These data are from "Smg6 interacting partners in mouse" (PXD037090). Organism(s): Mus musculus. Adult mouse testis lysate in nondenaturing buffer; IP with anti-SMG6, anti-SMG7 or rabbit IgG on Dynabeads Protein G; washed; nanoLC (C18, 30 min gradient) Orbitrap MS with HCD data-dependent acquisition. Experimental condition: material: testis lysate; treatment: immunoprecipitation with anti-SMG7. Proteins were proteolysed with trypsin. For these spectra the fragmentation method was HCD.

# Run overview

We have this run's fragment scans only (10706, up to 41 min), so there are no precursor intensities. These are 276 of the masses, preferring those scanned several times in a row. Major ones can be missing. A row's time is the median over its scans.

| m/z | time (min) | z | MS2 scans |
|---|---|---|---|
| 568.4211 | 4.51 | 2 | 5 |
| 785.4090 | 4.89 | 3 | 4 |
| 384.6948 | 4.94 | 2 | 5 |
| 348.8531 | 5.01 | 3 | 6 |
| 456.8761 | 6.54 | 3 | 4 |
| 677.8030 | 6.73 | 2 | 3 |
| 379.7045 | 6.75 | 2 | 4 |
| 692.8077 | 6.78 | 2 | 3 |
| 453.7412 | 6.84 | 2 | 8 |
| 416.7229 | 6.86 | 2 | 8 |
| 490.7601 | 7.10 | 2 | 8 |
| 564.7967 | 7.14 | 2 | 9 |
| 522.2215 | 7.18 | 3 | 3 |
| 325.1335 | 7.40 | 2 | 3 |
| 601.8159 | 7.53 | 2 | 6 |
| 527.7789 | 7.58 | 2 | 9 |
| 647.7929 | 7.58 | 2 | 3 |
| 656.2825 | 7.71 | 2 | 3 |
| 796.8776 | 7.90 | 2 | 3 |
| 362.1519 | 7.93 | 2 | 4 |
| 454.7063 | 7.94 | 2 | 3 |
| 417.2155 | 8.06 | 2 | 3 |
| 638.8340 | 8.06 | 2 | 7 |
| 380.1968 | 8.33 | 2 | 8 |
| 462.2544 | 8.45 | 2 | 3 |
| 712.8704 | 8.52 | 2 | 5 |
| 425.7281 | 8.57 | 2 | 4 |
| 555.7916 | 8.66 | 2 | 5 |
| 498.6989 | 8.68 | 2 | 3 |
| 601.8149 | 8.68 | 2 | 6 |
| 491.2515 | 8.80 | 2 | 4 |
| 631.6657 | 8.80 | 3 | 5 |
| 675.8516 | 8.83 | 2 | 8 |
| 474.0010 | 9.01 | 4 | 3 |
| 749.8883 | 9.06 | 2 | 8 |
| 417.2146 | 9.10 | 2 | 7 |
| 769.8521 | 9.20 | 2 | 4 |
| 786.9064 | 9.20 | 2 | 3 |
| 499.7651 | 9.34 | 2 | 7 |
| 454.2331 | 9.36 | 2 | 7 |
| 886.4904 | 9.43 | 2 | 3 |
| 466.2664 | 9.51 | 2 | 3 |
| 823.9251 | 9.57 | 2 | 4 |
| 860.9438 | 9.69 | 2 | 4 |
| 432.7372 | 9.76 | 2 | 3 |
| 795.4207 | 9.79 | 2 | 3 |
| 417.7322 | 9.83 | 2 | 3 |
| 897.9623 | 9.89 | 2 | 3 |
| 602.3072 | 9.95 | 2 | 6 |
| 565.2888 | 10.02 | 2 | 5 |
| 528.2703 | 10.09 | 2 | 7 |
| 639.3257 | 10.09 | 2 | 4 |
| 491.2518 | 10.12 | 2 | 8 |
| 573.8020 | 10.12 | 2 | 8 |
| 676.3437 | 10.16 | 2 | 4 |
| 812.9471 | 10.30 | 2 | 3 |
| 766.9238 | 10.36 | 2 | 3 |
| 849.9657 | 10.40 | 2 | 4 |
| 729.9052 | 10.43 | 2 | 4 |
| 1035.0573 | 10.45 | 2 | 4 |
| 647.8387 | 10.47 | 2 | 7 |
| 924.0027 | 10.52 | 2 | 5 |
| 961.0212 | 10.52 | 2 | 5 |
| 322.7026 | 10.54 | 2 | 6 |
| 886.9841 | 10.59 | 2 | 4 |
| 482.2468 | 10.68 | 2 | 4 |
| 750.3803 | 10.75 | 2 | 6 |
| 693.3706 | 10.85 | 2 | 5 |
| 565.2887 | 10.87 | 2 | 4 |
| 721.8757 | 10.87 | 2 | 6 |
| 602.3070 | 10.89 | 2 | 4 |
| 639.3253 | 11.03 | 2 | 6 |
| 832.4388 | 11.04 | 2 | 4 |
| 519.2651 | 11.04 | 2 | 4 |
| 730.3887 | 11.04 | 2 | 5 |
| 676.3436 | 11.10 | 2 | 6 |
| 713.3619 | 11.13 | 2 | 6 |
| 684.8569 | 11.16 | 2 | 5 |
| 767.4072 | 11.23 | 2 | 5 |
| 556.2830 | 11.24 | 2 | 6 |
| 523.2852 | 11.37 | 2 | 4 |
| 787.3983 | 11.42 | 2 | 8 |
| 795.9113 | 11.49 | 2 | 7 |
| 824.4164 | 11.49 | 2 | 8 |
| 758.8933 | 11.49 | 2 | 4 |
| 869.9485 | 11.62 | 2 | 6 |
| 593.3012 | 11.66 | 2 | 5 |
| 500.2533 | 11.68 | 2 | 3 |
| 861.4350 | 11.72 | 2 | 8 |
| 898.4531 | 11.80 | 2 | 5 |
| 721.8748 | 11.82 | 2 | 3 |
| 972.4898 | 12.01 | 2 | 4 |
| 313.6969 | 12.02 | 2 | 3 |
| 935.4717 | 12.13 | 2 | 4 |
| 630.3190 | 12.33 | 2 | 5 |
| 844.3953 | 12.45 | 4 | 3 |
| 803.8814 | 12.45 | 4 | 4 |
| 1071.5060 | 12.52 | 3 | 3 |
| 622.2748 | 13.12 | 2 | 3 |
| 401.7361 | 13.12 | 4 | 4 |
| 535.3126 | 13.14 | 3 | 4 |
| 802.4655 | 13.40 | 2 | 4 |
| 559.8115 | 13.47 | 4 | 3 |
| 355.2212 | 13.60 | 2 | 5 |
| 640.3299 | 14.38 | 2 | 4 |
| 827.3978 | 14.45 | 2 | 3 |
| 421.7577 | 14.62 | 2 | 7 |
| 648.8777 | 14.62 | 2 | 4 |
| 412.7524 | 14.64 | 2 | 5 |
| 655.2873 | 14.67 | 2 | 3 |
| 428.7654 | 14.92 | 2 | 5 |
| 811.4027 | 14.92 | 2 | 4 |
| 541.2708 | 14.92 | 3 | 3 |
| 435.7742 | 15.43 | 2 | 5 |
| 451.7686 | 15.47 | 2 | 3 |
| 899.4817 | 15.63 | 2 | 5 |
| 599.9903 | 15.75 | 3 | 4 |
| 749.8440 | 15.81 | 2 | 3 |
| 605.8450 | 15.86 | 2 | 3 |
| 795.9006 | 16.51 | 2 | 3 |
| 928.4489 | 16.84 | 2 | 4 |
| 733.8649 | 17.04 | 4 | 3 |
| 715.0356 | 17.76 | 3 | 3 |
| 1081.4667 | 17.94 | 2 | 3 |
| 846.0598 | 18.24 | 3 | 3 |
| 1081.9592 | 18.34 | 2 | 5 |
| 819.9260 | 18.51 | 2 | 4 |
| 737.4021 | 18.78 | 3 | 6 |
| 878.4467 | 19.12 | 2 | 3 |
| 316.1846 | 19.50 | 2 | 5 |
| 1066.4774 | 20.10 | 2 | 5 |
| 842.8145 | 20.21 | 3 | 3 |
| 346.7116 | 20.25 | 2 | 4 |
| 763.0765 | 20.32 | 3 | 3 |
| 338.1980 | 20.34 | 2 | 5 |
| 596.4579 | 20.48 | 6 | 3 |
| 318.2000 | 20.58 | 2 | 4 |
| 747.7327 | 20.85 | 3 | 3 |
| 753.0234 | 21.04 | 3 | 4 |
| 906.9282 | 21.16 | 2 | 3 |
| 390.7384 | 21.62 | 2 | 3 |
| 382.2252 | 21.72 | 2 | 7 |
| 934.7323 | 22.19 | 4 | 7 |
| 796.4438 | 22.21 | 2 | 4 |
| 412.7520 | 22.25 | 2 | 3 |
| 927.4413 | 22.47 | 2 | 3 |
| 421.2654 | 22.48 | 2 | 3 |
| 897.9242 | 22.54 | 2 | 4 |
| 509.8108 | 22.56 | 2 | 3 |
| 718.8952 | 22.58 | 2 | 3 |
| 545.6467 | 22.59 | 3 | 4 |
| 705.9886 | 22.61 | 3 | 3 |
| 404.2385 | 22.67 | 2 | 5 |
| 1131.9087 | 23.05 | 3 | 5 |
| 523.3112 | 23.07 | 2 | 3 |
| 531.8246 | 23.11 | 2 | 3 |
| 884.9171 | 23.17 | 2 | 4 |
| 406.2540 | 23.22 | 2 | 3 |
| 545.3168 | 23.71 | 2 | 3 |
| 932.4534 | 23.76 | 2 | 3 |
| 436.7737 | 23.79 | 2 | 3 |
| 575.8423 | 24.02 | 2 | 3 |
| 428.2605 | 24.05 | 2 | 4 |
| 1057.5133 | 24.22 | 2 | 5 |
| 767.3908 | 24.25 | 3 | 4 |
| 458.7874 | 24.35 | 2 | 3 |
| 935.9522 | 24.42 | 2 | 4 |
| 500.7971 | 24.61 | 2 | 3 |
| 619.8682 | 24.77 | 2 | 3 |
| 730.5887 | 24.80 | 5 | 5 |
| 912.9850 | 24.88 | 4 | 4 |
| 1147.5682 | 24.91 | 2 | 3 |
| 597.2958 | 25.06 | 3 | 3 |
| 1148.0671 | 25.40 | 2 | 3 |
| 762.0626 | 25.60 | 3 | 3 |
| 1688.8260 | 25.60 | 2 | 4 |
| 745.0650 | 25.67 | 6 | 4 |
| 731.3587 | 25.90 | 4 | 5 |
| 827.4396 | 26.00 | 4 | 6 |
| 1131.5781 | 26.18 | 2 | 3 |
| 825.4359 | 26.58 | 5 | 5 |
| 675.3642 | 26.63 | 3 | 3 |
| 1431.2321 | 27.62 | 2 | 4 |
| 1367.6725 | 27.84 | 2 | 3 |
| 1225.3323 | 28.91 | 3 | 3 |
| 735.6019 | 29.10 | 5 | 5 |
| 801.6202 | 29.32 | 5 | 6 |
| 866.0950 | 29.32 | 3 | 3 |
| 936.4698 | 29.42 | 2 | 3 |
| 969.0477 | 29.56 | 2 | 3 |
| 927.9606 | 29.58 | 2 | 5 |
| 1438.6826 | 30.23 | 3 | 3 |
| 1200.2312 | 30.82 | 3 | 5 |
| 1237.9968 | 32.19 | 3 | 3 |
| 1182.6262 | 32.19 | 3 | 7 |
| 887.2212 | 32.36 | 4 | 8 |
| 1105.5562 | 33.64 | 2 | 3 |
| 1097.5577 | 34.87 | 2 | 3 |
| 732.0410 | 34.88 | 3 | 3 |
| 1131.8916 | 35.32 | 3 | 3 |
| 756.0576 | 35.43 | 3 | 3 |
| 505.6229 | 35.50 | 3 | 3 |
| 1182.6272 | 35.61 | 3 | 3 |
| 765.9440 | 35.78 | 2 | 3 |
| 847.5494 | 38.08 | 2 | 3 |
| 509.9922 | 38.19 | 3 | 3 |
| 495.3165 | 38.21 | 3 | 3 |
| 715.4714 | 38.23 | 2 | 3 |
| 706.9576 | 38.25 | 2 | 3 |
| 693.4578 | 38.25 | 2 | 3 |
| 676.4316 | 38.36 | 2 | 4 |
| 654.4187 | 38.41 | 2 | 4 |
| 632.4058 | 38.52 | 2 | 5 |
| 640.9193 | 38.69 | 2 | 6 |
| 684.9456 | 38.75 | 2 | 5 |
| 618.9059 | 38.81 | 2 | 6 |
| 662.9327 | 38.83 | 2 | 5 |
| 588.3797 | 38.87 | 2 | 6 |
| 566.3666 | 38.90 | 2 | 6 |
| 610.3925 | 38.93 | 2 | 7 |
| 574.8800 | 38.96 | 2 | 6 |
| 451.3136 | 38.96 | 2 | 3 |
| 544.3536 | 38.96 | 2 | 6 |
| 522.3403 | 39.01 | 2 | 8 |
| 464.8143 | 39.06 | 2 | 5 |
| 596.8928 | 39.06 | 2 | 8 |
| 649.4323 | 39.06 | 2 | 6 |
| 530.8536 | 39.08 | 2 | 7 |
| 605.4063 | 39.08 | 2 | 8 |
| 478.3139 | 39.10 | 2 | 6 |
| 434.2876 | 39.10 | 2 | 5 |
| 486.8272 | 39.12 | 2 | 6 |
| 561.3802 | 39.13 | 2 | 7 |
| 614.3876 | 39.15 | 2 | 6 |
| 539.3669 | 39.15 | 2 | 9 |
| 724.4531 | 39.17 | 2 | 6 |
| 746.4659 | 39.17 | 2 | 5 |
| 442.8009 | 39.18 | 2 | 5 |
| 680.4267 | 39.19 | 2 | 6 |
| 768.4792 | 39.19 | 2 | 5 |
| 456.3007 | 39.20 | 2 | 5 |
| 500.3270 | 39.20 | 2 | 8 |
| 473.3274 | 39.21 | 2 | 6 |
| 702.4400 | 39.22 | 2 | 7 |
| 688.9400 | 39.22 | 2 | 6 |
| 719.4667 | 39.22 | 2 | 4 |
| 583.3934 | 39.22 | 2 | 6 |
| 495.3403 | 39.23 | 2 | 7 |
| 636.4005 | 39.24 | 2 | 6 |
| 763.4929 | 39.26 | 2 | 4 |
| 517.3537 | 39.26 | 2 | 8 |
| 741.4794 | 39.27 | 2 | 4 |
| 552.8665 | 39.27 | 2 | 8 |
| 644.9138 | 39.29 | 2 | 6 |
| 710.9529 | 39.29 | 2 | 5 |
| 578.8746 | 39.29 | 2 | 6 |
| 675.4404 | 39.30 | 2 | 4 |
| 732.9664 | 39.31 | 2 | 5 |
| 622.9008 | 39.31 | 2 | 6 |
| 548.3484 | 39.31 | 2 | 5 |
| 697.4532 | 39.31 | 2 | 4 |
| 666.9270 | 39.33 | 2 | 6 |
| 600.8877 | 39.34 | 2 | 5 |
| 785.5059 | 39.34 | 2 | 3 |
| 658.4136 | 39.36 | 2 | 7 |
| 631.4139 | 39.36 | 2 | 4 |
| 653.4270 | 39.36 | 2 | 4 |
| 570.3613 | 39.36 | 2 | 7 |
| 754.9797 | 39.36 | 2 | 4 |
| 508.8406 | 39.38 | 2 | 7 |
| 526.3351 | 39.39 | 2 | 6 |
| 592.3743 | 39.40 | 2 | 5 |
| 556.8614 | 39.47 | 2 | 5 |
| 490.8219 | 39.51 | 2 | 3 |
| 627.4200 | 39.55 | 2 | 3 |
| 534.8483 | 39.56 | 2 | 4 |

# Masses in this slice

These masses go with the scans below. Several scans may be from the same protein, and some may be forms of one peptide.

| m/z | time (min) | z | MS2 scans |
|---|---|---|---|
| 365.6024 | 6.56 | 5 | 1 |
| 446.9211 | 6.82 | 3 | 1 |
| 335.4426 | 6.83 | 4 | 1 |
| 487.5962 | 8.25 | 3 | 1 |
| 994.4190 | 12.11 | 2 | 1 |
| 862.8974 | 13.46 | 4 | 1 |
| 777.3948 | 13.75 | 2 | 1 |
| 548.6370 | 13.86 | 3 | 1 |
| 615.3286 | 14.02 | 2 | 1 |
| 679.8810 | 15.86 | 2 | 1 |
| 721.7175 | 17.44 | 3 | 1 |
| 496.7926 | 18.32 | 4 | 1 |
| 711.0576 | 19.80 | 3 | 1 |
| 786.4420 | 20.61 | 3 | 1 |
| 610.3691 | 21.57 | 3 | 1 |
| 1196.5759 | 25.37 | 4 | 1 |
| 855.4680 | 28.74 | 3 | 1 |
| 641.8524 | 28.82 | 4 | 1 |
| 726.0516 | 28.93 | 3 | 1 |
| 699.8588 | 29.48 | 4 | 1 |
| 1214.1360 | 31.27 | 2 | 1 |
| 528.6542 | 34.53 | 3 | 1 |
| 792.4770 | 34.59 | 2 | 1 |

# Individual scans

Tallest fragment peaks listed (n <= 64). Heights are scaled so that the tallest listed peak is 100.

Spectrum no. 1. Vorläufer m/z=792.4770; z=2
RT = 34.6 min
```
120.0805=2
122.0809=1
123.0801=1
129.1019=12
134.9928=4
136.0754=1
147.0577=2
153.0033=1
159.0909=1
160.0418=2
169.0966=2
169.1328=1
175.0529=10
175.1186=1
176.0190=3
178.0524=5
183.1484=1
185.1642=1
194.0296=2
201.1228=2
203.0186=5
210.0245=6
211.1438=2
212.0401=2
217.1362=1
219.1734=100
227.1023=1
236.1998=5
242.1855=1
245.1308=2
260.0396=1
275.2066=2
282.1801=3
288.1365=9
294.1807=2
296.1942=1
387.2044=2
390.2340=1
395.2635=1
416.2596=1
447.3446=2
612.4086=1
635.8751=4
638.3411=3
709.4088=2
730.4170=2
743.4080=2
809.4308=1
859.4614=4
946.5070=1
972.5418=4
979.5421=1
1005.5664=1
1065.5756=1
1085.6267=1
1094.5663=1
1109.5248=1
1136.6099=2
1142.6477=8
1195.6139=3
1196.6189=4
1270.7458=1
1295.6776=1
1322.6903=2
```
Identified fragments: 175.1186 [y1], 730.4170 [y7], 859.4614 [y8], 972.5418 [y9], 1085.6267 [y10], 1142.6477 [y11], 1270.7458 [y12], 635.8751 [y12^2], 201.1228 [b2], 612.4086 [b6], 296.1942 [b3-H2O]
Sequence: LSIKGLIESALNLGR
Confidence: highly likely
Probable co-eluting peptide: NSKPEAGARPPAVPIMVNDPPVPALLWAQEVGHVLAGR, 5+, precursor 791.63. Ions: 416.2596 [y4], 709.4088 [y7], 1065.5756 [y10], 1136.6099 [y11], 1322.6903 [y12]

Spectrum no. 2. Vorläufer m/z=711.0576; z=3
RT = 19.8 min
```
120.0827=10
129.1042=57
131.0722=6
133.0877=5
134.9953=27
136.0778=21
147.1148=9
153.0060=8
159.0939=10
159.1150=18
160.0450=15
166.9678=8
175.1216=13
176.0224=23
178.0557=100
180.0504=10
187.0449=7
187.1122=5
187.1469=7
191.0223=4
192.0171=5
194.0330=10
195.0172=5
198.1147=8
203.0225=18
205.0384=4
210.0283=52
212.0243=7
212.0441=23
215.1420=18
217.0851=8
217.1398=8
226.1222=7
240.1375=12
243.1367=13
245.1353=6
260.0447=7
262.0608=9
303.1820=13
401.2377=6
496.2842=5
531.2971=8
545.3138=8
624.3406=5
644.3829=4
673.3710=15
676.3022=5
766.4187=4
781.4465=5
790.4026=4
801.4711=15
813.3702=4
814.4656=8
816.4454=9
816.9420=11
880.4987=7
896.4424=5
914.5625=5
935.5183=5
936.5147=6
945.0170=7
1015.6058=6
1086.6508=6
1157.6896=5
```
Identified fragments: 175.1216 [y1], 303.1820 [y2], 545.3138 [y4], 673.3710 [y5], 801.4711 [y6], 401.2377 [y6^2], 914.5625 [y7], 1015.6058 [y8], 1086.6508 [y9], 1157.6896 [y10], 816.4454 [y14^2], 880.4987 [y15^2], 945.0170 [y16^2], 243.1367 [b2], 936.5147 [y16-NH3^2], 215.1420 [a2], 816.9420 [y14^2 13C]
Sequence: LEEKTNQMAATIKQLEQR
Confidence: highly likely

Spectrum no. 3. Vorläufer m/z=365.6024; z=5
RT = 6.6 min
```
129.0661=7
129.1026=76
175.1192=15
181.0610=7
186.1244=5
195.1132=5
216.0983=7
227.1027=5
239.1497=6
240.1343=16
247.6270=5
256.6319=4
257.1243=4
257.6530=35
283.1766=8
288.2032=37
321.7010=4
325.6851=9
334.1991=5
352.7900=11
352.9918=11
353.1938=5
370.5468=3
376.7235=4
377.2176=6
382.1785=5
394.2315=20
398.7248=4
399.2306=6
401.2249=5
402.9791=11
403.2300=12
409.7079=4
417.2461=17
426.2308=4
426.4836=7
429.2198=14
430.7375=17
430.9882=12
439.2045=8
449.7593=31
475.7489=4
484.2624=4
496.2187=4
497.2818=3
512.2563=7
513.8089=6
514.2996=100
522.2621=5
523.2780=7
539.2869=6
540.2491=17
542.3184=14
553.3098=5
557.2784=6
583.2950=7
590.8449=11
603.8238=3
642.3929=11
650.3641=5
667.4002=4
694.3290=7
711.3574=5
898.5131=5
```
Identified fragments: 175.1192 [y1], 288.2032 [y2], 417.2461 [y3], 514.2996 [y4], 257.6530 [y4^2], 642.3929 [y5], 321.7010 [y5^2], 898.5131 [y8], 449.7593 [y8^2], 513.8089 [y9^2], 542.3184 [y10^2], 590.8449 [y11^2], 394.2315 [y11^3], 216.0983 [b2], 376.7235 [y6-H2O^2], 377.2176 [y6-NH3^2], 583.2950 [b12-NH3^2], 129.0661 [internal GA], 186.1244 [internal GK], 227.1027 [internal PE], 257.1243 [internal GAQ], 283.1766 [internal PGK], 429.2198 [internal NRGT]
Sequence: SQNRGTPGKGAQKPELR
Confidence: almost certain

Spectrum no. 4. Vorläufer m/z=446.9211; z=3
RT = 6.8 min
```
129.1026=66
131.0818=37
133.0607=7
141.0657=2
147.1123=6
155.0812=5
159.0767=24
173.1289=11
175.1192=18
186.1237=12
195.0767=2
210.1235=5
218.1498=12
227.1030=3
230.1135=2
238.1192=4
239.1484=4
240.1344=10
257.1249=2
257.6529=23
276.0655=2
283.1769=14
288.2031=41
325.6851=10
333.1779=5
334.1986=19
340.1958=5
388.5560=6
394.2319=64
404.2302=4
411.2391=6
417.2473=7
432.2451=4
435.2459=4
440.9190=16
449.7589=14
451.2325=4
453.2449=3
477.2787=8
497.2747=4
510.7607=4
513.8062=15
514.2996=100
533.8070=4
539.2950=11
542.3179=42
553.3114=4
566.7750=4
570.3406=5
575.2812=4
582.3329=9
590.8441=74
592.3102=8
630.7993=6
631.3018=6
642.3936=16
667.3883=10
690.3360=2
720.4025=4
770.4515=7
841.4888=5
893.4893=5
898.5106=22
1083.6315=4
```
Relative to scan 3, this peptide measures about 485.23 Da lighter. Recurring here: scan 3's y4^2, y5, y8, y8^2, y9^2, y10^2, y11^2 and y11^3.
Identified fragments: 175.1192 [y1], 288.2031 [y2], 417.2473 [y3], 514.2996 [y4], 257.6529 [y4^2], 642.3936 [y5], 770.4515 [y6], 841.4888 [y7], 898.5106 [y8], 449.7589 [y8^2], 513.8062 [y9^2], 1083.6315 [y10], 542.3179 [y10^2], 590.8441 [y11^2], 394.2319 [y11^3], 159.0767 [b2], 497.2747 [y4-NH3], 533.8070 [y10-NH3^2], 582.3329 [y11-NH3^2], 141.0657 [b2-H2O], 238.1192 [b3-H2O], 404.2302 [b9-H2O^2], 453.2449 [b10-NH3^2], 131.0818 [a2], 440.9190 [parent-H2O^3], 155.0812 [internal PG], 186.1237 [internal GK], 227.1030 [internal PE], 257.1249 [internal GAQ], 283.1769 [internal PGK], 340.1958 [internal PGKG], 539.2950 [internal PGKGAQ]
Sequence: GTPGKGAQKPELR
Confidence: almost certain

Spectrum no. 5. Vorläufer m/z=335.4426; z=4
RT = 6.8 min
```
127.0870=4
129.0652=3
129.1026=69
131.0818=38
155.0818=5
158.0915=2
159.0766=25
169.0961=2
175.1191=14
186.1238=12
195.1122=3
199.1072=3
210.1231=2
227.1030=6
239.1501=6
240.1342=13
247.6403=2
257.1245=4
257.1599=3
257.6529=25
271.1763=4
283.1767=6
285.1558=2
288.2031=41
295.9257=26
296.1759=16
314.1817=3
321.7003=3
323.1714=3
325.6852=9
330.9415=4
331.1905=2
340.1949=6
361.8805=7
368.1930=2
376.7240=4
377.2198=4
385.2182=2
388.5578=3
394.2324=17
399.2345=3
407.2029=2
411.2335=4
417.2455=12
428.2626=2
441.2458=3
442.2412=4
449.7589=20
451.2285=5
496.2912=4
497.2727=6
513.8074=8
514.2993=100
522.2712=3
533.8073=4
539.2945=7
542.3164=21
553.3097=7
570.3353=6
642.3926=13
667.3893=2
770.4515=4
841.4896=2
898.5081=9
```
The same neutral mass as scan 4, in a different charge state and at about the same time. Recurring here: scan 4's y5, y6, y7, y8, y8^2, y9^2, y10^2 and y11^3.
Identified fragments: 175.1191 [y1], 288.2031 [y2], 417.2455 [y3], 514.2993 [y4], 257.6529 [y4^2], 642.3926 [y5], 321.7003 [y5^2], 770.4515 [y6], 841.4896 [y7], 898.5081 [y8], 449.7589 [y8^2], 513.8074 [y9^2], 542.3164 [y10^2], 361.8805 [y10^3], 394.2324 [y11^3], 295.9257 [y11^4], 159.0766 [b2], 441.2458 [b5], 285.1558 [b7^2], 158.0915 [y1-NH3], 271.1763 [y2-NH3], 399.2345 [y3-H2O], 496.2912 [y4-H2O], 497.2727 [y4-NH3], 376.7240 [y6-H2O^2], 377.2198 [y6-NH3^2], 533.8073 [y10-NH3^2], 131.0818 [a2], 330.9415 [parent-H2O^4], 127.0870 [internal PG-CO], 129.0652 [internal GA], 155.0818 [internal PG], 186.1238 [internal GK], 199.1072 [internal TP], 227.1030 [internal PE], 257.1245 [internal GAQ], 257.1599 [internal QK], 283.1767 [internal PGK], 314.1817 [internal GKGA], 385.2182 [internal KGAQ], 411.2335 [internal PGKGA], 539.2945 [internal PGKGAQ], 296.1759 [y11^4 13C], 331.1905 [parent-H2O^4 13C]
Sequence: GTPGKGAQKPELR
Confidence: almost certain

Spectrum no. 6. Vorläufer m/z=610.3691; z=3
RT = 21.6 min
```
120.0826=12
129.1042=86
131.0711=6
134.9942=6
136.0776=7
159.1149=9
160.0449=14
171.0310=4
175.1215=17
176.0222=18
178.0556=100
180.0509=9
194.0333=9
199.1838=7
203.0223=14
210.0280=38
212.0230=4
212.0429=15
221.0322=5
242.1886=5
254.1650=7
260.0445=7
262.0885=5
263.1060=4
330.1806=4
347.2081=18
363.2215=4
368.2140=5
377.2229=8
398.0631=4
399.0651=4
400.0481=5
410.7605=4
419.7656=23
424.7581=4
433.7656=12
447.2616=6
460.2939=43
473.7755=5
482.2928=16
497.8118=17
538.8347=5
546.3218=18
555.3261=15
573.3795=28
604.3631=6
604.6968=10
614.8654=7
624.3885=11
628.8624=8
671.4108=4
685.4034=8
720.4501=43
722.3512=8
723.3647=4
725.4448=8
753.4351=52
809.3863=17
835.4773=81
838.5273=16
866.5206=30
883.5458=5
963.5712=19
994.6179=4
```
Identified fragments: 175.1215 [y1], 460.2939 [y4], 573.3795 [y5], 963.5712 [y8], 482.2928 [y8^2], 538.8347 [y9^2], 671.4108 [y11^2], 242.1886 [b2], 753.4351 [b6], 377.2229 [b6^2], 866.5206 [b7], 433.7656 [b7^2], 628.8624 [b10^2], 685.4034 [b11^2], 347.2081 [y6-NH3^2], 473.7755 [y8-NH3^2], 368.2140 [b6-H2O^2], 424.7581 [b7-H2O^2], 725.4448 [a6], 838.5273 [a7], 604.3631 [parent-H2O^3], 604.6968 [parent-NH3^3]
Sequence: KIVM(+15.99)HKIRPHIATLR
Confidence: highly likely

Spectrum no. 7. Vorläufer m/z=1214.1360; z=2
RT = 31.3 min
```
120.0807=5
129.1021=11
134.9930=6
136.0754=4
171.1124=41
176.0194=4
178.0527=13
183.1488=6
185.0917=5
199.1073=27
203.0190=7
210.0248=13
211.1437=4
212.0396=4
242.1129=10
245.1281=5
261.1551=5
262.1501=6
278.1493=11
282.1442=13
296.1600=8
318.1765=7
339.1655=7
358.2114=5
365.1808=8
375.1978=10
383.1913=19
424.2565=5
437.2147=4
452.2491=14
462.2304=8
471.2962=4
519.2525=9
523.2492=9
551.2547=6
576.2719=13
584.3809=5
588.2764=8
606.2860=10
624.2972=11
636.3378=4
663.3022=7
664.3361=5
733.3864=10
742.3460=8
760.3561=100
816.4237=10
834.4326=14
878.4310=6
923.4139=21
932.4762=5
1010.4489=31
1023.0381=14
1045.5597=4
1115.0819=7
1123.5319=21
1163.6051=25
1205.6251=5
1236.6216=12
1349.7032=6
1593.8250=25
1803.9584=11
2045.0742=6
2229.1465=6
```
Identified fragments: 261.1551 [y3], 318.1765 [y4], 375.1978 [y5], 462.2304 [y6], 519.2525 [y7], 576.2719 [y8], 663.3022 [y9], 760.3561 [y10], 923.4139 [y11], 1010.4489 [y12], 1123.5319 [y13], 1236.6216 [y14], 1349.7032 [y15], 1593.8250 [y17], 1803.9584 [y19], 2045.0742 [y22], 1023.0381 [y22^2], 2229.1465 [y24], 1115.0819 [y24^2], 1163.6051 [y25^2], 199.1073 [b2], 296.1600 [b3], 383.1913 [b4], 624.2972 [b7], 834.4326 [b9], 129.1021 [y1-H2O], 742.3460 [y10-H2O], 278.1493 [b3-H2O], 365.1808 [b4-H2O], 606.2860 [b7-H2O], 816.4237 [b9-H2O], 171.1124 [a2], 1205.6251 [parent-NH3^2], 183.1488 [internal PL-CO], 185.0917 [internal PS], 211.1437 [internal PL], 242.1129 [internal SPG], 245.1281 [internal PF], 282.1442 [internal PPS], 339.1655 [internal PSPG], 358.2114 [internal LPF], 452.2491 [internal PGSPL], 471.2962 [internal LPFL], 523.2492 [internal PPSPGS], 584.3809 [internal PFLLL], 120.0807 [immonium F], 136.0754 [immonium Y]
Sequence: TPPSPGSPLPFLLLSYPSGGSGGGGK
Confidence: almost certain

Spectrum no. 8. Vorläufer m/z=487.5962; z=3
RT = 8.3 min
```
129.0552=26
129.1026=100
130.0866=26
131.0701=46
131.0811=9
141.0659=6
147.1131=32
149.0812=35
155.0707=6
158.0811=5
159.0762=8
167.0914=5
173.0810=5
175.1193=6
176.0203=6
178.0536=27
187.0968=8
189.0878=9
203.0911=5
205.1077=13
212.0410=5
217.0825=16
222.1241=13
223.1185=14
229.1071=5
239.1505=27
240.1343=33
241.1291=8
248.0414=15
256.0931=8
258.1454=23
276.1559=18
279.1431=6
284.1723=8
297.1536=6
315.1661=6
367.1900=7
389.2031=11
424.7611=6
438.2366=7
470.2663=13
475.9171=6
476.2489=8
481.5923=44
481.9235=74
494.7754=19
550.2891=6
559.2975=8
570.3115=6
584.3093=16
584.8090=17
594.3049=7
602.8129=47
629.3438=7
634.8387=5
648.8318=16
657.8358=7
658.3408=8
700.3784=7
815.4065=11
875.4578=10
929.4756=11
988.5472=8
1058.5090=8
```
Identified fragments: 147.1131 [y1], 276.1559 [y2], 875.4578 [y7], 438.2366 [y7^2], 988.5472 [y8], 494.7754 [y8^2], 559.2975 [y9^2], 602.8129 [y10^2], 657.8358 [b11^2], 129.1026 [y1-H2O], 130.0866 [y1-NH3], 258.1454 [y2-H2O], 550.2891 [y9-H2O^2], 594.3049 [y10-NH3^2], 658.3408 [y11-NH3^2], 239.1505 [b2-H2O], 240.1343 [b2-NH3], 584.3093 [b10-H2O^2], 648.8318 [b11-H2O^2], 481.5923 [parent-H2O^3], 481.9235 [parent-NH3^3], 189.0878 [internal SE-CO], 217.0825 [internal SE], 297.1536 [internal LNS-H2O], 315.1661 [internal LNS], 584.8090 [b10-H2O^2 13C]
Sequence: QKSELNSRLEEK
Confidence: almost certain

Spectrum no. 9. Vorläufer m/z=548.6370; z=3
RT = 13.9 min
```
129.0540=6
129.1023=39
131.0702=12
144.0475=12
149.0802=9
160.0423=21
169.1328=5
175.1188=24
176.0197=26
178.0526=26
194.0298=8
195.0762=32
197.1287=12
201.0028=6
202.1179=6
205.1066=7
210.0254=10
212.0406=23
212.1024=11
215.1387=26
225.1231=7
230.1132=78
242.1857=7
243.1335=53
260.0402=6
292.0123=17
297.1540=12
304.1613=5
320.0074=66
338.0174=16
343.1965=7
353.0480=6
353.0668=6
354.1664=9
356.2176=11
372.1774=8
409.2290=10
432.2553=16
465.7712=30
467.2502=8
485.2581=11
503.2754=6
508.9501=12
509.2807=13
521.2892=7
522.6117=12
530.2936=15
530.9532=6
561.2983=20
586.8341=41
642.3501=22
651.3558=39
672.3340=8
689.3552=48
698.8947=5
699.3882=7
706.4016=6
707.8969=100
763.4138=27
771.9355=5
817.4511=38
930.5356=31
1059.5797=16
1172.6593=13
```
Identified fragments: 175.1188 [y1], 304.1613 [y2], 432.2553 [y3], 561.2983 [y4], 689.3552 [y5], 817.4511 [y6], 409.2290 [y6^2], 930.5356 [y7], 465.7712 [y7^2], 1059.5797 [y8], 530.2936 [y8^2], 1172.6593 [y9], 586.8341 [y9^2], 651.3558 [y10^2], 707.8969 [y11^2], 230.1132 [b2], 343.1965 [b3], 672.3340 [y5-NH3], 521.2892 [y8-H2O^2], 642.3501 [y10-H2O^2], 698.8947 [y11-H2O^2], 699.3882 [y11-NH3^2], 763.4138 [y12-NH3^2], 212.1024 [b2-H2O], 202.1179 [a2], 215.1387 [internal LE-CO], 225.1231 [internal LE-H2O], 242.1857 [internal LK], 243.1335 [internal LE], 354.1664 [internal ELE-H2O], 356.2176 [internal LEL], 372.1774 [internal ELE], 485.2581 [internal LELE]
Sequence: TQLELELKQEKER
Confidence: almost certain

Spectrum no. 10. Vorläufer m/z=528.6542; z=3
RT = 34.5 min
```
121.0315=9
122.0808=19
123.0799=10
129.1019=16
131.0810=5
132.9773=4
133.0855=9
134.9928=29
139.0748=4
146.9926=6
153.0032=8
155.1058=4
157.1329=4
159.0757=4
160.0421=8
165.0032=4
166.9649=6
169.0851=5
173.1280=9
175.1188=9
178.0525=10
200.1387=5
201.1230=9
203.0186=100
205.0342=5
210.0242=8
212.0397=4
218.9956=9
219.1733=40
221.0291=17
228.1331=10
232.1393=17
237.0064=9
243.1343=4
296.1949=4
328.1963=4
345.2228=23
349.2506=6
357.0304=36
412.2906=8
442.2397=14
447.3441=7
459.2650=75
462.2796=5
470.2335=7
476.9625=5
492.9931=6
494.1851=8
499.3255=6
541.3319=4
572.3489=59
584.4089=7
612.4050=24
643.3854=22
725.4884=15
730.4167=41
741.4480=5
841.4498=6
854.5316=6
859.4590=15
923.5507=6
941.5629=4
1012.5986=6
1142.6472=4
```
Same neutral mass as scan 1, at another charge and at about the same time. Shared peaks include that scan's b2, b6, y1, y7, y8 and y11.
Identified fragments: 175.1188 [y1], 232.1393 [y2], 345.2228 [y3], 459.2650 [y4], 572.3489 [y5], 643.3854 [y6], 730.4167 [y7], 859.4590 [y8], 1142.6472 [y11], 201.1230 [b2], 499.3255 [b5], 612.4050 [b6], 725.4884 [b7], 854.5316 [b8], 941.5629 [b9], 1012.5986 [b10], 328.1963 [y3-NH3], 442.2397 [y4-NH3], 841.4498 [y8-H2O], 296.1949 [b3-H2O], 923.5507 [b9-H2O], 462.2796 [b9-H2O^2], 173.1280 [a2], 584.4089 [a6], 131.0810 [internal SA-CO], 159.0757 [internal SA], 200.1387 [internal LN-CO], 228.1331 [internal LN], 243.1343 [internal IE], 412.2906 [internal IKGL]
Sequence: LSIKGLIESALNLGR
Confidence: almost certain

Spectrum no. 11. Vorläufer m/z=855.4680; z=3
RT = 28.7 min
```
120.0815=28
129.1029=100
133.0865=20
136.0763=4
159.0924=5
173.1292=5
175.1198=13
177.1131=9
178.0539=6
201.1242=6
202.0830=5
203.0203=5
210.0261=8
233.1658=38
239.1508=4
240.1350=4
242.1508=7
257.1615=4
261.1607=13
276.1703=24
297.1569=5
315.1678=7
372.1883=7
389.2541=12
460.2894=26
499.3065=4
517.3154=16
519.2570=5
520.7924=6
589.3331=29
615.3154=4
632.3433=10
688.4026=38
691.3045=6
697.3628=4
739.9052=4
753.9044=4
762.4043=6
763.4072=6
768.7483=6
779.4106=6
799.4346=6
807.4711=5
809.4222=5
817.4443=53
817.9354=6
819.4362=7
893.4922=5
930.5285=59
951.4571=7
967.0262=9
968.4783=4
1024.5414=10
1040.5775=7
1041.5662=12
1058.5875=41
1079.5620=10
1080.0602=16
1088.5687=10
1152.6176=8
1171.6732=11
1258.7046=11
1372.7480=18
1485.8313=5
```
Identified fragments: 175.1198 [y1], 276.1703 [y2], 460.2894 [y4], 589.3331 [y5], 688.4026 [y6], 817.4443 [y7], 930.5285 [y8], 1058.5875 [y9], 1171.6732 [y10], 1258.7046 [y11], 1372.7480 [y12], 1485.8313 [y13], 807.4711 [y14^2], 893.4922 [y16^2], 967.0262 [y17^2], 1024.5414 [y18^2], 1152.6176 [y20^2], 768.7483 [y20^3], 261.1607 [b2], 389.2541 [b3], 517.3154 [b4], 632.3433 [b5], 779.4106 [b6], 951.4571 [b8], 1079.5620 [b9], 697.3628 [b12^2], 753.9044 [b13^2], 817.9354 [b14^2], 1088.5687 [b19^2], 799.4346 [y7-H2O], 1040.5775 [y9-H2O], 1041.5662 [y9-NH3], 520.7924 [y9-H2O^2], 499.3065 [b4-H2O], 615.3154 [b5-NH3], 809.4222 [b14-NH3^2], 1080.0602 [b19-NH3^2], 233.1658 [a2], 173.1292 [internal SL-CO], 201.1242 [internal SL], 202.0830 [internal NS], 242.1508 [internal LQ], 257.1615 [internal KQ], 297.1569 [internal INS-H2O], 315.1678 [internal INS], 372.1883 [internal KQD], 519.2570 [internal FKQD], 120.0815 [immonium F]
Sequence: LFKQDFGDKINSLQLEVEALTR
Confidence: almost certain

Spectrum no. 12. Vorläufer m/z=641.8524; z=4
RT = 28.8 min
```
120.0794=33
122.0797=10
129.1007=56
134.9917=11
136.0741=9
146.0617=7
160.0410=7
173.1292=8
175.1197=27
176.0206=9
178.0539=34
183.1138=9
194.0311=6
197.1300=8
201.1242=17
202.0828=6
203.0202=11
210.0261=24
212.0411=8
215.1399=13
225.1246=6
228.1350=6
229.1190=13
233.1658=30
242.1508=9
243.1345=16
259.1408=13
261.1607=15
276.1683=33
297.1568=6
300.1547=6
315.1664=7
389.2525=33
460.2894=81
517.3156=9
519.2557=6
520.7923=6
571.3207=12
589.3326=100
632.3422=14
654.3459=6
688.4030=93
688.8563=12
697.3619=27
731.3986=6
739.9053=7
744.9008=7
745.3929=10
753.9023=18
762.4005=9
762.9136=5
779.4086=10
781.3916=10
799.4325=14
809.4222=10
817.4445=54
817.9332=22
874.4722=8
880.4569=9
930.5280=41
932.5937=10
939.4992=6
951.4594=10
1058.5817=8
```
The same neutral mass as scan 11, at another charge and at about the same time. Recurring here: scan 11's y1, y2, y4, y5, y6, y7, y8 and y9.
Identified fragments: 175.1197 [y1], 276.1683 [y2], 460.2894 [y4], 589.3326 [y5], 688.4030 [y6], 817.4445 [y7], 930.5280 [y8], 1058.5817 [y9], 261.1607 [b2], 389.2525 [b3], 517.3156 [b4], 632.3422 [b5], 779.4086 [b6], 951.4594 [b8], 697.3619 [b12^2], 753.9023 [b13^2], 817.9332 [b14^2], 874.4722 [b15^2], 259.1408 [y2-NH3], 571.3207 [y5-H2O], 799.4325 [y7-H2O], 520.7923 [y9-H2O^2], 744.9008 [b13-H2O^2], 745.3929 [b13-NH3^2], 809.4222 [b14-NH3^2], 233.1658 [a2], 173.1292 [internal SL-CO], 183.1138 [internal SL-H2O], 197.1300 [internal LT-H2O], 201.1242 [internal SL], 202.0828 [internal NS], 215.1399 [internal LT], 225.1246 [internal LE-H2O], 228.1350 [internal IN], 229.1190 [internal EV], 242.1508 [internal LQ], 243.1345 [internal LE], 297.1568 [internal INS-H2O], 300.1547 [internal VEA], 315.1664 [internal INS], 519.2557 [internal FKQD], 120.0794 [immonium F]
Sequence: LFKQDFGDKINSLQLEVEALTR
Confidence: almost certain

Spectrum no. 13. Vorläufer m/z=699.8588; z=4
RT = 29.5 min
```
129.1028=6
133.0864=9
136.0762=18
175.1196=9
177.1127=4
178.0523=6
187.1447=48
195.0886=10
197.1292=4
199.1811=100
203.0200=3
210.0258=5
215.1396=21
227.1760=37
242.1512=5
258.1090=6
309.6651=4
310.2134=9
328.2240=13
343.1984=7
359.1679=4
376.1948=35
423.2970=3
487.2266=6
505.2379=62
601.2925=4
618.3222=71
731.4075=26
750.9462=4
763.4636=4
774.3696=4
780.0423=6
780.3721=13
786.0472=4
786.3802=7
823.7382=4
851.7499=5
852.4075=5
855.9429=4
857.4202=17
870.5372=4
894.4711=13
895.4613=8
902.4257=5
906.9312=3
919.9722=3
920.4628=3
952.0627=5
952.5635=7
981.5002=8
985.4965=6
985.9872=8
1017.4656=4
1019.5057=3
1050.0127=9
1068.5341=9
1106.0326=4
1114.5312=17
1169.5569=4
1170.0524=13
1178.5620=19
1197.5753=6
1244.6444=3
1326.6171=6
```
Identified fragments: 175.1196 [y1], 376.1948 [y3], 505.2379 [y4], 618.3222 [y5], 309.6651 [y5^2], 731.4075 [y6], 894.4711 [y7], 981.5002 [y8], 1068.5341 [y9], 1197.5753 [y10], 1326.6171 [y11], 919.9722 [y15^2], 985.4965 [y16^2], 1050.0127 [y17^2], 1114.5312 [y18^2], 1178.5620 [y19^2], 786.0472 [y19^3], 823.7382 [y20^3], 857.4202 [y21^3], 227.1760 [b2], 328.2240 [b3], 359.1679 [y3-NH3], 487.2266 [y4-H2O], 601.2925 [y5-NH3], 1169.5569 [y19-H2O^2], 1170.0524 [y19-NH3^2], 310.2134 [b3-H2O], 423.2970 [b4-H2O], 855.9429 [b14-H2O^2], 199.1811 [a2], 187.1447 [internal IT-CO], 197.1292 [internal IT-H2O], 215.1396 [internal IT], 242.1512 [internal LQ], 258.1090 [internal QE], 343.1984 [internal TLQ], 136.0762 [immonium Y], 786.3802 [y19^3 13C]
Sequence: IITLQEEMERVKEESSYLLESNR
Confidence: almost certain

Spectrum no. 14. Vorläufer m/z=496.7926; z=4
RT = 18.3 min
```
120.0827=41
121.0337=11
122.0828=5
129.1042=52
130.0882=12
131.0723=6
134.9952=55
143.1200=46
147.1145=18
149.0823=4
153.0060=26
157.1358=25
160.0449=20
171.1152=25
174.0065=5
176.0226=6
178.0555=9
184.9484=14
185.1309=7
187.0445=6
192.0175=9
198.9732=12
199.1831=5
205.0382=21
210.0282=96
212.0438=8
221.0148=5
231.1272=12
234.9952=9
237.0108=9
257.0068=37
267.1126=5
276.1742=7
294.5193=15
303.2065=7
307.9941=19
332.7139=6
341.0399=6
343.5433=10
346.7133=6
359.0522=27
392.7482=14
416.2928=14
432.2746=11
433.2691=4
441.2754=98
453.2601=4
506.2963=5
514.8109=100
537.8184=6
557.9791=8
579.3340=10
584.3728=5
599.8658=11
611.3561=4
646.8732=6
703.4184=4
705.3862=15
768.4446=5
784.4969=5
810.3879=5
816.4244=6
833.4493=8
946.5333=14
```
Identified fragments: 147.1145 [y1], 303.2065 [y3], 416.2928 [y4], 705.3862 [y7], 833.4493 [y8], 946.5333 [y9], 537.8184 [y10^2], 611.3561 [y11^2], 646.8732 [y12^2], 703.4184 [y13^2], 557.9791 [y15^3], 185.1309 [b2], 579.3340 [b5], 346.7133 [b6^2], 129.1042 [y1-H2O], 130.0882 [y1-NH3], 816.4244 [y8-NH3], 432.2746 [b4-H2O], 157.1358 [a2], 120.0827 [immonium F]
Sequence: ALKHELAFKLQSSDLGVK
Confidence: highly likely

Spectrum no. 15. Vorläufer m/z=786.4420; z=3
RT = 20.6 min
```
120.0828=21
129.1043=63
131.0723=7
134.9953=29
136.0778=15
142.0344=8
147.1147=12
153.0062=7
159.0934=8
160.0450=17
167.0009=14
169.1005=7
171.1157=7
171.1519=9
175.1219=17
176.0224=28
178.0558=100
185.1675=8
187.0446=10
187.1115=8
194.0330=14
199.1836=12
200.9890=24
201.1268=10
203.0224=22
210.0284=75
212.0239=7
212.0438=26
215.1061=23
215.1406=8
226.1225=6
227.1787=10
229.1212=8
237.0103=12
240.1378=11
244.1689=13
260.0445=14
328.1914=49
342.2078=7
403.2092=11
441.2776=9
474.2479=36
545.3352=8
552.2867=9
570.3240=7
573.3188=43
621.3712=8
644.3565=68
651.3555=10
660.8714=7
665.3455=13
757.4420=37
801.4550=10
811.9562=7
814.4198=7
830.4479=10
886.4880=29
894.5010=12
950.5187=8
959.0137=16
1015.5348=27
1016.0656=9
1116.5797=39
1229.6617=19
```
Identified fragments: 175.1219 [y1], 403.2092 [y3], 474.2479 [y4], 573.3188 [y5], 644.3565 [y6], 757.4420 [y7], 886.4880 [y8], 1015.5348 [y9], 1116.5797 [y10], 1229.6617 [y11], 830.4479 [y15^2], 894.5010 [y16^2], 959.0137 [y17^2], 215.1061 [b2], 328.1914 [b3], 441.2776 [b4], 570.3240 [b5], 621.3712 [b11^2], 187.1115 [a2], 342.2078 [internal DLL]
Sequence: VDLLEKSNTKLTEELAVANNR
Confidence: highly likely

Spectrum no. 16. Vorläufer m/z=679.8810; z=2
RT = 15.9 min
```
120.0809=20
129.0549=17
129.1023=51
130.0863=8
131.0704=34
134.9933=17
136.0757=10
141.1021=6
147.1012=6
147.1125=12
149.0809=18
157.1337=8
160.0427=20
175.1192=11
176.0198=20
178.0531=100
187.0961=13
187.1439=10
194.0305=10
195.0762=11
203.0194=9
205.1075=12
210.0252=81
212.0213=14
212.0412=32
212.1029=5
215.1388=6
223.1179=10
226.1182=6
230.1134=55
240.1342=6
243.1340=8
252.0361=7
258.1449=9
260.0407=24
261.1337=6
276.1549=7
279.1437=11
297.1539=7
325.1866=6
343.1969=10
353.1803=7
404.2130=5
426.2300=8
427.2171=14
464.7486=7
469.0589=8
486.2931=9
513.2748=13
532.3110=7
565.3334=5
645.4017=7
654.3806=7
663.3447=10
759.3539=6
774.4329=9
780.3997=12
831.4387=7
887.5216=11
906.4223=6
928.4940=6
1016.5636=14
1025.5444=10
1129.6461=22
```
Compared with scan 9, this peptide measures about 285.14 Da lighter. Recurring here: scan 9's b2 and b3. Moved by the same mass: that scan's y3 to 147.1125 (y1 here), y4 to 276.1549 (y2 here), y5 to 404.2130 (y3 here), y6 to 532.3110 (y4 here), y8 to 774.4329 (y6 here).
Identified fragments: 147.1125 [y1], 276.1549 [y2], 404.2130 [y3], 532.3110 [y4], 774.4329 [y6], 887.5216 [y7], 1016.5636 [y8], 1129.6461 [y9], 565.3334 [y9^2], 230.1134 [b2], 343.1969 [b3], 129.1023 [y1-H2O], 130.0863 [y1-NH3], 258.1449 [y2-H2O], 212.1029 [b2-H2O], 325.1866 [b3-H2O]
Sequence: TQLELELKQEK
Confidence: almost certain

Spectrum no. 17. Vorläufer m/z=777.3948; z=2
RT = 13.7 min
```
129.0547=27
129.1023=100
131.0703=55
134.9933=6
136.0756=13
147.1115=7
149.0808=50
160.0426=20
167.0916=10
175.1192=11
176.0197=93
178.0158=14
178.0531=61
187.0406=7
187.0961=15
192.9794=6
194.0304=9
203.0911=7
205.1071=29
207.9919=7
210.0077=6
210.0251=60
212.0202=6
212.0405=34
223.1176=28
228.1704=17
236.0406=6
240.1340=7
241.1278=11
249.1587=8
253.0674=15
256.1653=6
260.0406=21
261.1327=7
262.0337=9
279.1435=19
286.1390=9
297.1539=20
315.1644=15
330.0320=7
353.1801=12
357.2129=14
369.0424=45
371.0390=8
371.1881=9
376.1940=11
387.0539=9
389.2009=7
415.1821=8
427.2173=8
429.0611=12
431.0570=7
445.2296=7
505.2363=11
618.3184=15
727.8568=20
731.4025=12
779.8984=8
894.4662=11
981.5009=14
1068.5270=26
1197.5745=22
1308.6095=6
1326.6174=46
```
Against scan 13, this peptide measures about 1242.63 Da lighter. Shared peaks include that scan's y4, y5, y6, y7, y8, y9, y10 and y11.
Identified fragments: 175.1192 [y1], 376.1940 [y3], 505.2363 [y4], 618.3184 [y5], 731.4025 [y6], 894.4662 [y7], 981.5009 [y8], 1068.5270 [y9], 1197.5745 [y10], 1326.6174 [y11], 727.8568 [y12^2], 228.1704 [b2], 357.2129 [b3], 1308.6095 [y11-H2O], 136.0756 [immonium Y]
Sequence: VKEESSYLLESNR
Confidence: almost certain

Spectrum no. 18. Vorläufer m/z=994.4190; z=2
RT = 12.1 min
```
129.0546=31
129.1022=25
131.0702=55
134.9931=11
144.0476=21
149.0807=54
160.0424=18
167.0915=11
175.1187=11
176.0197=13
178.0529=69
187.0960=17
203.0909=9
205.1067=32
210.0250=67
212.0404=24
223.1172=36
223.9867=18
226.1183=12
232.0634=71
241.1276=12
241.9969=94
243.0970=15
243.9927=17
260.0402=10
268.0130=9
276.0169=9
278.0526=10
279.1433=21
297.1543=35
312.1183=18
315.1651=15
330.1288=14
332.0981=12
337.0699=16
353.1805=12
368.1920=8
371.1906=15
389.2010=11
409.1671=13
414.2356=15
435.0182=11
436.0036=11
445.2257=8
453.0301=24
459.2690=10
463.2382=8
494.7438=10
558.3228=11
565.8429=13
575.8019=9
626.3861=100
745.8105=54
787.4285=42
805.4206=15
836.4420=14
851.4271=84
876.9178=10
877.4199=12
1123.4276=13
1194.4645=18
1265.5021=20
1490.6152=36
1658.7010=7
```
Identified fragments: 175.1187 [y1], 1123.4276 [y9], 1194.4645 [y10], 1265.5021 [y11], 1490.6152 [y14], 745.8105 [y14^2], 1658.7010 [y16], 243.0970 [b2], 330.1288 [b3], 312.1183 [b3-H2O], 409.1671 [b4-H2O]
Sequence: (+42.01)-AESPAPGAAAESC(+57.02)GEEQER
Confidence: highly likely

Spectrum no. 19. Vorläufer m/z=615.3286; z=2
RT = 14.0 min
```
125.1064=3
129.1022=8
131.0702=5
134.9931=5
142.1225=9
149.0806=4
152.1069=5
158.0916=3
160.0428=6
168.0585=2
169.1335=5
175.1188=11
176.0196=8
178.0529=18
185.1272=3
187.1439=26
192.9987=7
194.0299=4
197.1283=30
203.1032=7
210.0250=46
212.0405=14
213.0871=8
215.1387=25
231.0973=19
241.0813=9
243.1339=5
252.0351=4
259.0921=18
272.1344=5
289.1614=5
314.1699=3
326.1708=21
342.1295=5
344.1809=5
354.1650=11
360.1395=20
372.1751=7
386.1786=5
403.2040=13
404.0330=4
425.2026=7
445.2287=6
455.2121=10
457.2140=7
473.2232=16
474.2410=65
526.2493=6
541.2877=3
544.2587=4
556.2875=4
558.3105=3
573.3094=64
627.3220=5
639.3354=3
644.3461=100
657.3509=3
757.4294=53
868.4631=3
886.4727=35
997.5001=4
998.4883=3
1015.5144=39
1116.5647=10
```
Against scan 15, this peptide measures about 1127.66 Da lighter. The peaks in common include that scan's y3, y4, y5, y6, y7, y8, y9 and y10.
Identified fragments: 175.1188 [y1], 289.1614 [y2], 403.2040 [y3], 474.2410 [y4], 573.3094 [y5], 644.3461 [y6], 757.4294 [y7], 886.4727 [y8], 1015.5144 [y9], 1116.5647 [y10], 215.1387 [b2], 344.1809 [b3], 473.2232 [b4], 657.3509 [b6], 158.0916 [y1-NH3], 272.1344 [y2-NH3], 386.1786 [y3-NH3], 457.2140 [y4-NH3], 556.2875 [y5-NH3], 627.3220 [y6-NH3], 868.4631 [y8-H2O], 997.5001 [y9-H2O], 998.4883 [y9-NH3], 197.1283 [b2-H2O], 326.1708 [b3-H2O], 455.2121 [b4-H2O], 639.3354 [b6-H2O], 187.1439 [a2], 445.2287 [a4], 185.1272 [internal LA], 203.1032 [internal TE-CO], 213.0871 [internal TE-H2O], 231.0973 [internal TE], 241.0813 [internal EE-H2O], 243.1339 [internal EL], 259.0921 [internal EE], 314.1699 [internal ELA], 342.1295 [internal TEE-H2O], 354.1650 [internal EEL-H2O], 360.1395 [internal TEE], 372.1751 [internal EEL]
Sequence: LTEELAVANNR
Confidence: almost certain

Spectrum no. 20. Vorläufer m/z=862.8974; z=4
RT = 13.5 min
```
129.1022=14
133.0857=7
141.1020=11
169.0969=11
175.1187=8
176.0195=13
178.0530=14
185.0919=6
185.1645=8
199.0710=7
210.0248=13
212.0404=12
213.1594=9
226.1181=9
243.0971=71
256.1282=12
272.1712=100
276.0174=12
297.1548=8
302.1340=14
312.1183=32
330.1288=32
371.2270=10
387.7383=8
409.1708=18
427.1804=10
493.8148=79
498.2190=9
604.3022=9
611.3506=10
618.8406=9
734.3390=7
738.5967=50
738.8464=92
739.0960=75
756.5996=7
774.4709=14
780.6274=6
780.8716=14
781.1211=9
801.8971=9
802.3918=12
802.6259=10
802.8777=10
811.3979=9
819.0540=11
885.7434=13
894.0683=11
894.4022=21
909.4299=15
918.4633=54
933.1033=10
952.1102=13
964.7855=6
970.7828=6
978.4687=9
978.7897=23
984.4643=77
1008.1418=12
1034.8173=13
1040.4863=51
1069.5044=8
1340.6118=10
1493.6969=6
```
Relative to scan 18, this peptide measures about 1460.74 Da heavier. Recurring here: scan 18's b2, b3 and y1.
Identified fragments: 175.1187 [y1], 272.1712 [y2], 611.3506 [y5], 618.8406 [y10^2], 819.0540 [y21^3], 885.7434 [y23^3], 909.4299 [y24^3], 933.1033 [y25^3], 952.1102 [y26^3], 984.4643 [y27^3], 1008.1418 [y28^3], 1040.4863 [y29^3], 1069.5044 [y30^3], 243.0971 [b2], 330.1288 [b3], 427.1804 [b4], 498.2190 [b5], 312.1183 [b3-H2O], 409.1708 [b4-H2O], 302.1340 [a3], 141.1020 [internal PA-CO], 169.0969 [internal PA], 185.0919 [internal SP], 226.1181 [internal APG], 256.1282 [internal SPA], 297.1548 [internal APGA]
Sequence: (+42.01)-AESPAPGAAAESC(+57.02)GEEQERGGERRPSEPLEPR
Confidence: highly likely

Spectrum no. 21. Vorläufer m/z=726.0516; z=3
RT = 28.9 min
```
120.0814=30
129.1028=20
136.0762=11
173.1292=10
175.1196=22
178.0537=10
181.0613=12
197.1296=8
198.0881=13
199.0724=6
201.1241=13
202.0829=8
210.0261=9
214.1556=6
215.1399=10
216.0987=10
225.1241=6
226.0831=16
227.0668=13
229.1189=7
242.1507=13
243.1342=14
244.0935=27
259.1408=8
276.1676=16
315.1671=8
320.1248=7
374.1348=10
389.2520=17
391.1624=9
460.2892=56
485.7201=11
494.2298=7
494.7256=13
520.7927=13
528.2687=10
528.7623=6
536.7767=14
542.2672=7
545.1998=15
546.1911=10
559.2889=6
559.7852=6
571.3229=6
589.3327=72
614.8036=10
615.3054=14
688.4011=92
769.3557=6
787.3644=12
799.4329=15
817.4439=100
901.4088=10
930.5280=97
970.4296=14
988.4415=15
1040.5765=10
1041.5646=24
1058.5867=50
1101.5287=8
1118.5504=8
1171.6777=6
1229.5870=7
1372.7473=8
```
Compared with scan 12, this peptide measures about 388.25 Da lighter. Shared peaks include that scan's y1, y2, y4, y5, y6, y7, y8 and y9. Shifted by that mass, divided by the ion's charge: scan 12's b5 to 244.0935 (b2 here), b6 to 391.1624 (b3 here), b13^2 to 559.7852 (b10^2 here).
Identified fragments: 175.1196 [y1], 276.1676 [y2], 389.2520 [y3], 460.2892 [y4], 589.3327 [y5], 688.4011 [y6], 817.4439 [y7], 930.5280 [y8], 1058.5867 [y9], 1171.6777 [y10], 1372.7473 [y12], 244.0935 [b2], 391.1624 [b3], 1118.5504 [b10], 559.7852 [b10^2], 259.1408 [y2-NH3], 571.3229 [y5-H2O], 799.4329 [y7-H2O], 1040.5765 [y9-H2O], 1041.5646 [y9-NH3], 520.7927 [y9-H2O^2], 226.0831 [b2-H2O], 227.0668 [b2-NH3], 374.1348 [b3-NH3], 545.1998 [b5-H2O], 787.3644 [b7-NH3], 901.4088 [b8-NH3], 988.4415 [b9-NH3], 494.2298 [b9-H2O^2], 494.7256 [b9-NH3^2], 1101.5287 [b10-NH3], 1229.5870 [b11-NH3], 614.8036 [b11-H2O^2], 216.0987 [a2], 173.1292 [internal SL-CO], 197.1296 [internal LT-H2O], 201.1241 [internal SL], 202.0829 [internal NS], 214.1556 [internal LQ-CO], 215.1399 [internal LT], 225.1241 [internal LE-H2O], 229.1189 [internal EV], 242.1507 [internal LQ], 243.1342 [internal LE], 315.1671 [internal INS], 320.1248 [internal DFG], 120.0814 [immonium F], 615.3054 [b11-H2O^2 13C]
Sequence: QDFGDKINSLQLEVEALTR
Confidence: almost certain

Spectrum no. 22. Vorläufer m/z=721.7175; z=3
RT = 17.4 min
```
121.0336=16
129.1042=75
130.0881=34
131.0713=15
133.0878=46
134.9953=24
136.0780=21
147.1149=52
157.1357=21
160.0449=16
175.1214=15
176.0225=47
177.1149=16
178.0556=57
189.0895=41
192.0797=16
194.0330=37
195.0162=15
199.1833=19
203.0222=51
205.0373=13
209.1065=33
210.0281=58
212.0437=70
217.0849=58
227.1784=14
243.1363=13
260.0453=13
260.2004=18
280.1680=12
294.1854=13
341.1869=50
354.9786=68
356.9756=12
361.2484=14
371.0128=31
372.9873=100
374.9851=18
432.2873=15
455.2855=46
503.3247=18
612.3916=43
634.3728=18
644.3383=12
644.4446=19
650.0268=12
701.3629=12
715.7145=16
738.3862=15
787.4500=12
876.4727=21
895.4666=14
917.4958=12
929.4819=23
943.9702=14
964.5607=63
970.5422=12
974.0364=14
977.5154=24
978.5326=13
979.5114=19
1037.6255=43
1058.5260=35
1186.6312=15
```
Identified fragments: 147.1149 [y1], 260.2004 [y2], 361.2484 [y3], 432.2873 [y4], 503.3247 [y5], 634.3728 [y6], 876.4727 [y8], 977.5154 [y9], 917.4958 [y16^2], 974.0364 [y17^2], 217.0849 [b2], 929.4819 [b8], 1058.5260 [b9], 1186.6312 [b10], 644.3383 [b11^2], 701.3629 [b12^2], 129.1042 [y1-H2O], 130.0881 [y1-NH3], 943.9702 [b17-NH3^2], 189.0895 [a2], 715.7145 [parent-H2O^3]
Sequence: SELNSRLEEKTNQMAATIK
Confidence: highly likely

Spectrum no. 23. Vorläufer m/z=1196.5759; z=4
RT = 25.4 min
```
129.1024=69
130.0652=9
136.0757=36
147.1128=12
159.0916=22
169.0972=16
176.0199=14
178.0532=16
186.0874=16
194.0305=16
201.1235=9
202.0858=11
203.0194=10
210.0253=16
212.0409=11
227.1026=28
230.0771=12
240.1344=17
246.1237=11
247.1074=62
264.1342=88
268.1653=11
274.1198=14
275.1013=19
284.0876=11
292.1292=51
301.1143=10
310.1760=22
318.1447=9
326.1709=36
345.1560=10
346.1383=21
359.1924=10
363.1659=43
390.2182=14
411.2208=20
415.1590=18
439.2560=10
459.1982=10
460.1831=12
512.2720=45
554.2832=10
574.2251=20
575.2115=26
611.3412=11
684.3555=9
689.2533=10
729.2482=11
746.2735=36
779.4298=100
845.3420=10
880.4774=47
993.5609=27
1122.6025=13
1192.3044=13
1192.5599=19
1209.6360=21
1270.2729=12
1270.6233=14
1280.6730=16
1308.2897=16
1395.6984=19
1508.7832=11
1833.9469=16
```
Identified fragments: no assignments
Sequence: unknown

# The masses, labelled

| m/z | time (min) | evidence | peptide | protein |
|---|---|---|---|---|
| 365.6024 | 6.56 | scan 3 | SQNRGTPGKGAQKPELR | Rufy3 (or a close relative) |
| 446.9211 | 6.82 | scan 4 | GTPGKGAQKPELR | Rufy3 (or a close relative) |
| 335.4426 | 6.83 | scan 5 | GTPGKGAQKPELR | Rufy3 (or a close relative) |
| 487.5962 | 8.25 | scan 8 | QKSELNSRLEEK | Rufy3 (or a close relative) |
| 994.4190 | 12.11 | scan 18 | (+42.01)-AESPAPGAAAESC(+57.02)GEEQER | Rufy3 (or a close relative) |
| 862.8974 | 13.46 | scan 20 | (+42.01)-AESPAPGAAAESC(+57.02)GEEQERGGERRPSEPLEPR | Rufy3 (or a close relative) |
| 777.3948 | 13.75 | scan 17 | VKEESSYLLESNR | Rufy3 (or a close relative) |
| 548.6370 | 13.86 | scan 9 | TQLELELKQEKER | Rufy3 (or a close relative) |
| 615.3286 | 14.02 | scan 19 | LTEELAVANNR | Rufy3 (or a close relative) |
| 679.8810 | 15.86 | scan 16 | TQLELELKQEK | Rufy3 (or a close relative) |
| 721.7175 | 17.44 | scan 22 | SELNSRLEEKTNQMAATIK | Rufy3 (or a close relative) |
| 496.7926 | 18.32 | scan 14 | ALKHELAFKLQSSDLGVK | Rufy3 (or a close relative) |
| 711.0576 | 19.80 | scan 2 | LEEKTNQMAATIKQLEQR | Rufy3 (or a close relative) |
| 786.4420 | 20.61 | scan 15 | VDLLEKSNTKLTEELAVANNR | Rufy3 (or a close relative) |
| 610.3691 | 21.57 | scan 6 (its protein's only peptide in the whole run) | KIVM(+15.99)HKIRPHIATLR | Pum1 (rests on one peptide) |
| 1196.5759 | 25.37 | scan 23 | unknown | - |
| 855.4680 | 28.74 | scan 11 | LFKQDFGDKINSLQLEVEALTR | Rufy3 (or a close relative) |
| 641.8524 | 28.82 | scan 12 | LFKQDFGDKINSLQLEVEALTR | Rufy3 (or a close relative) |
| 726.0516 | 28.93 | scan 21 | QDFGDKINSLQLEVEALTR | Rufy3 (or a close relative) |
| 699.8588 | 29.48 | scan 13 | IITLQEEMERVKEESSYLLESNR | Rufy3 (or a close relative) |
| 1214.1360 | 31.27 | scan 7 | TPPSPGSPLPFLLLSYPSGGSGGGGK | Rufy3 (or a close relative) |
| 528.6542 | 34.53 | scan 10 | LSIKGLIESALNLGR | Rufy3 (or a close relative) |
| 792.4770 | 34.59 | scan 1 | LSIKGLIESALNLGR | Rufy3 (or a close relative) |

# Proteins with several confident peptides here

- Scans 1, 2, 3, 4, 5, 7, 8, 9, 10, 11, 12, 13, 14, 15, 16, 17, 18, 19, 20, 21 and 22: 18 peptides of Isoform 2 of Protein RUFY3 (Rufy3, Q9D394-2). These scans cover residues 2-33, 83-108, 128-142, 335-378, 453-496, 513-534, 537-549 and 551-567 of its 665 residues. Each could also come from a close relative.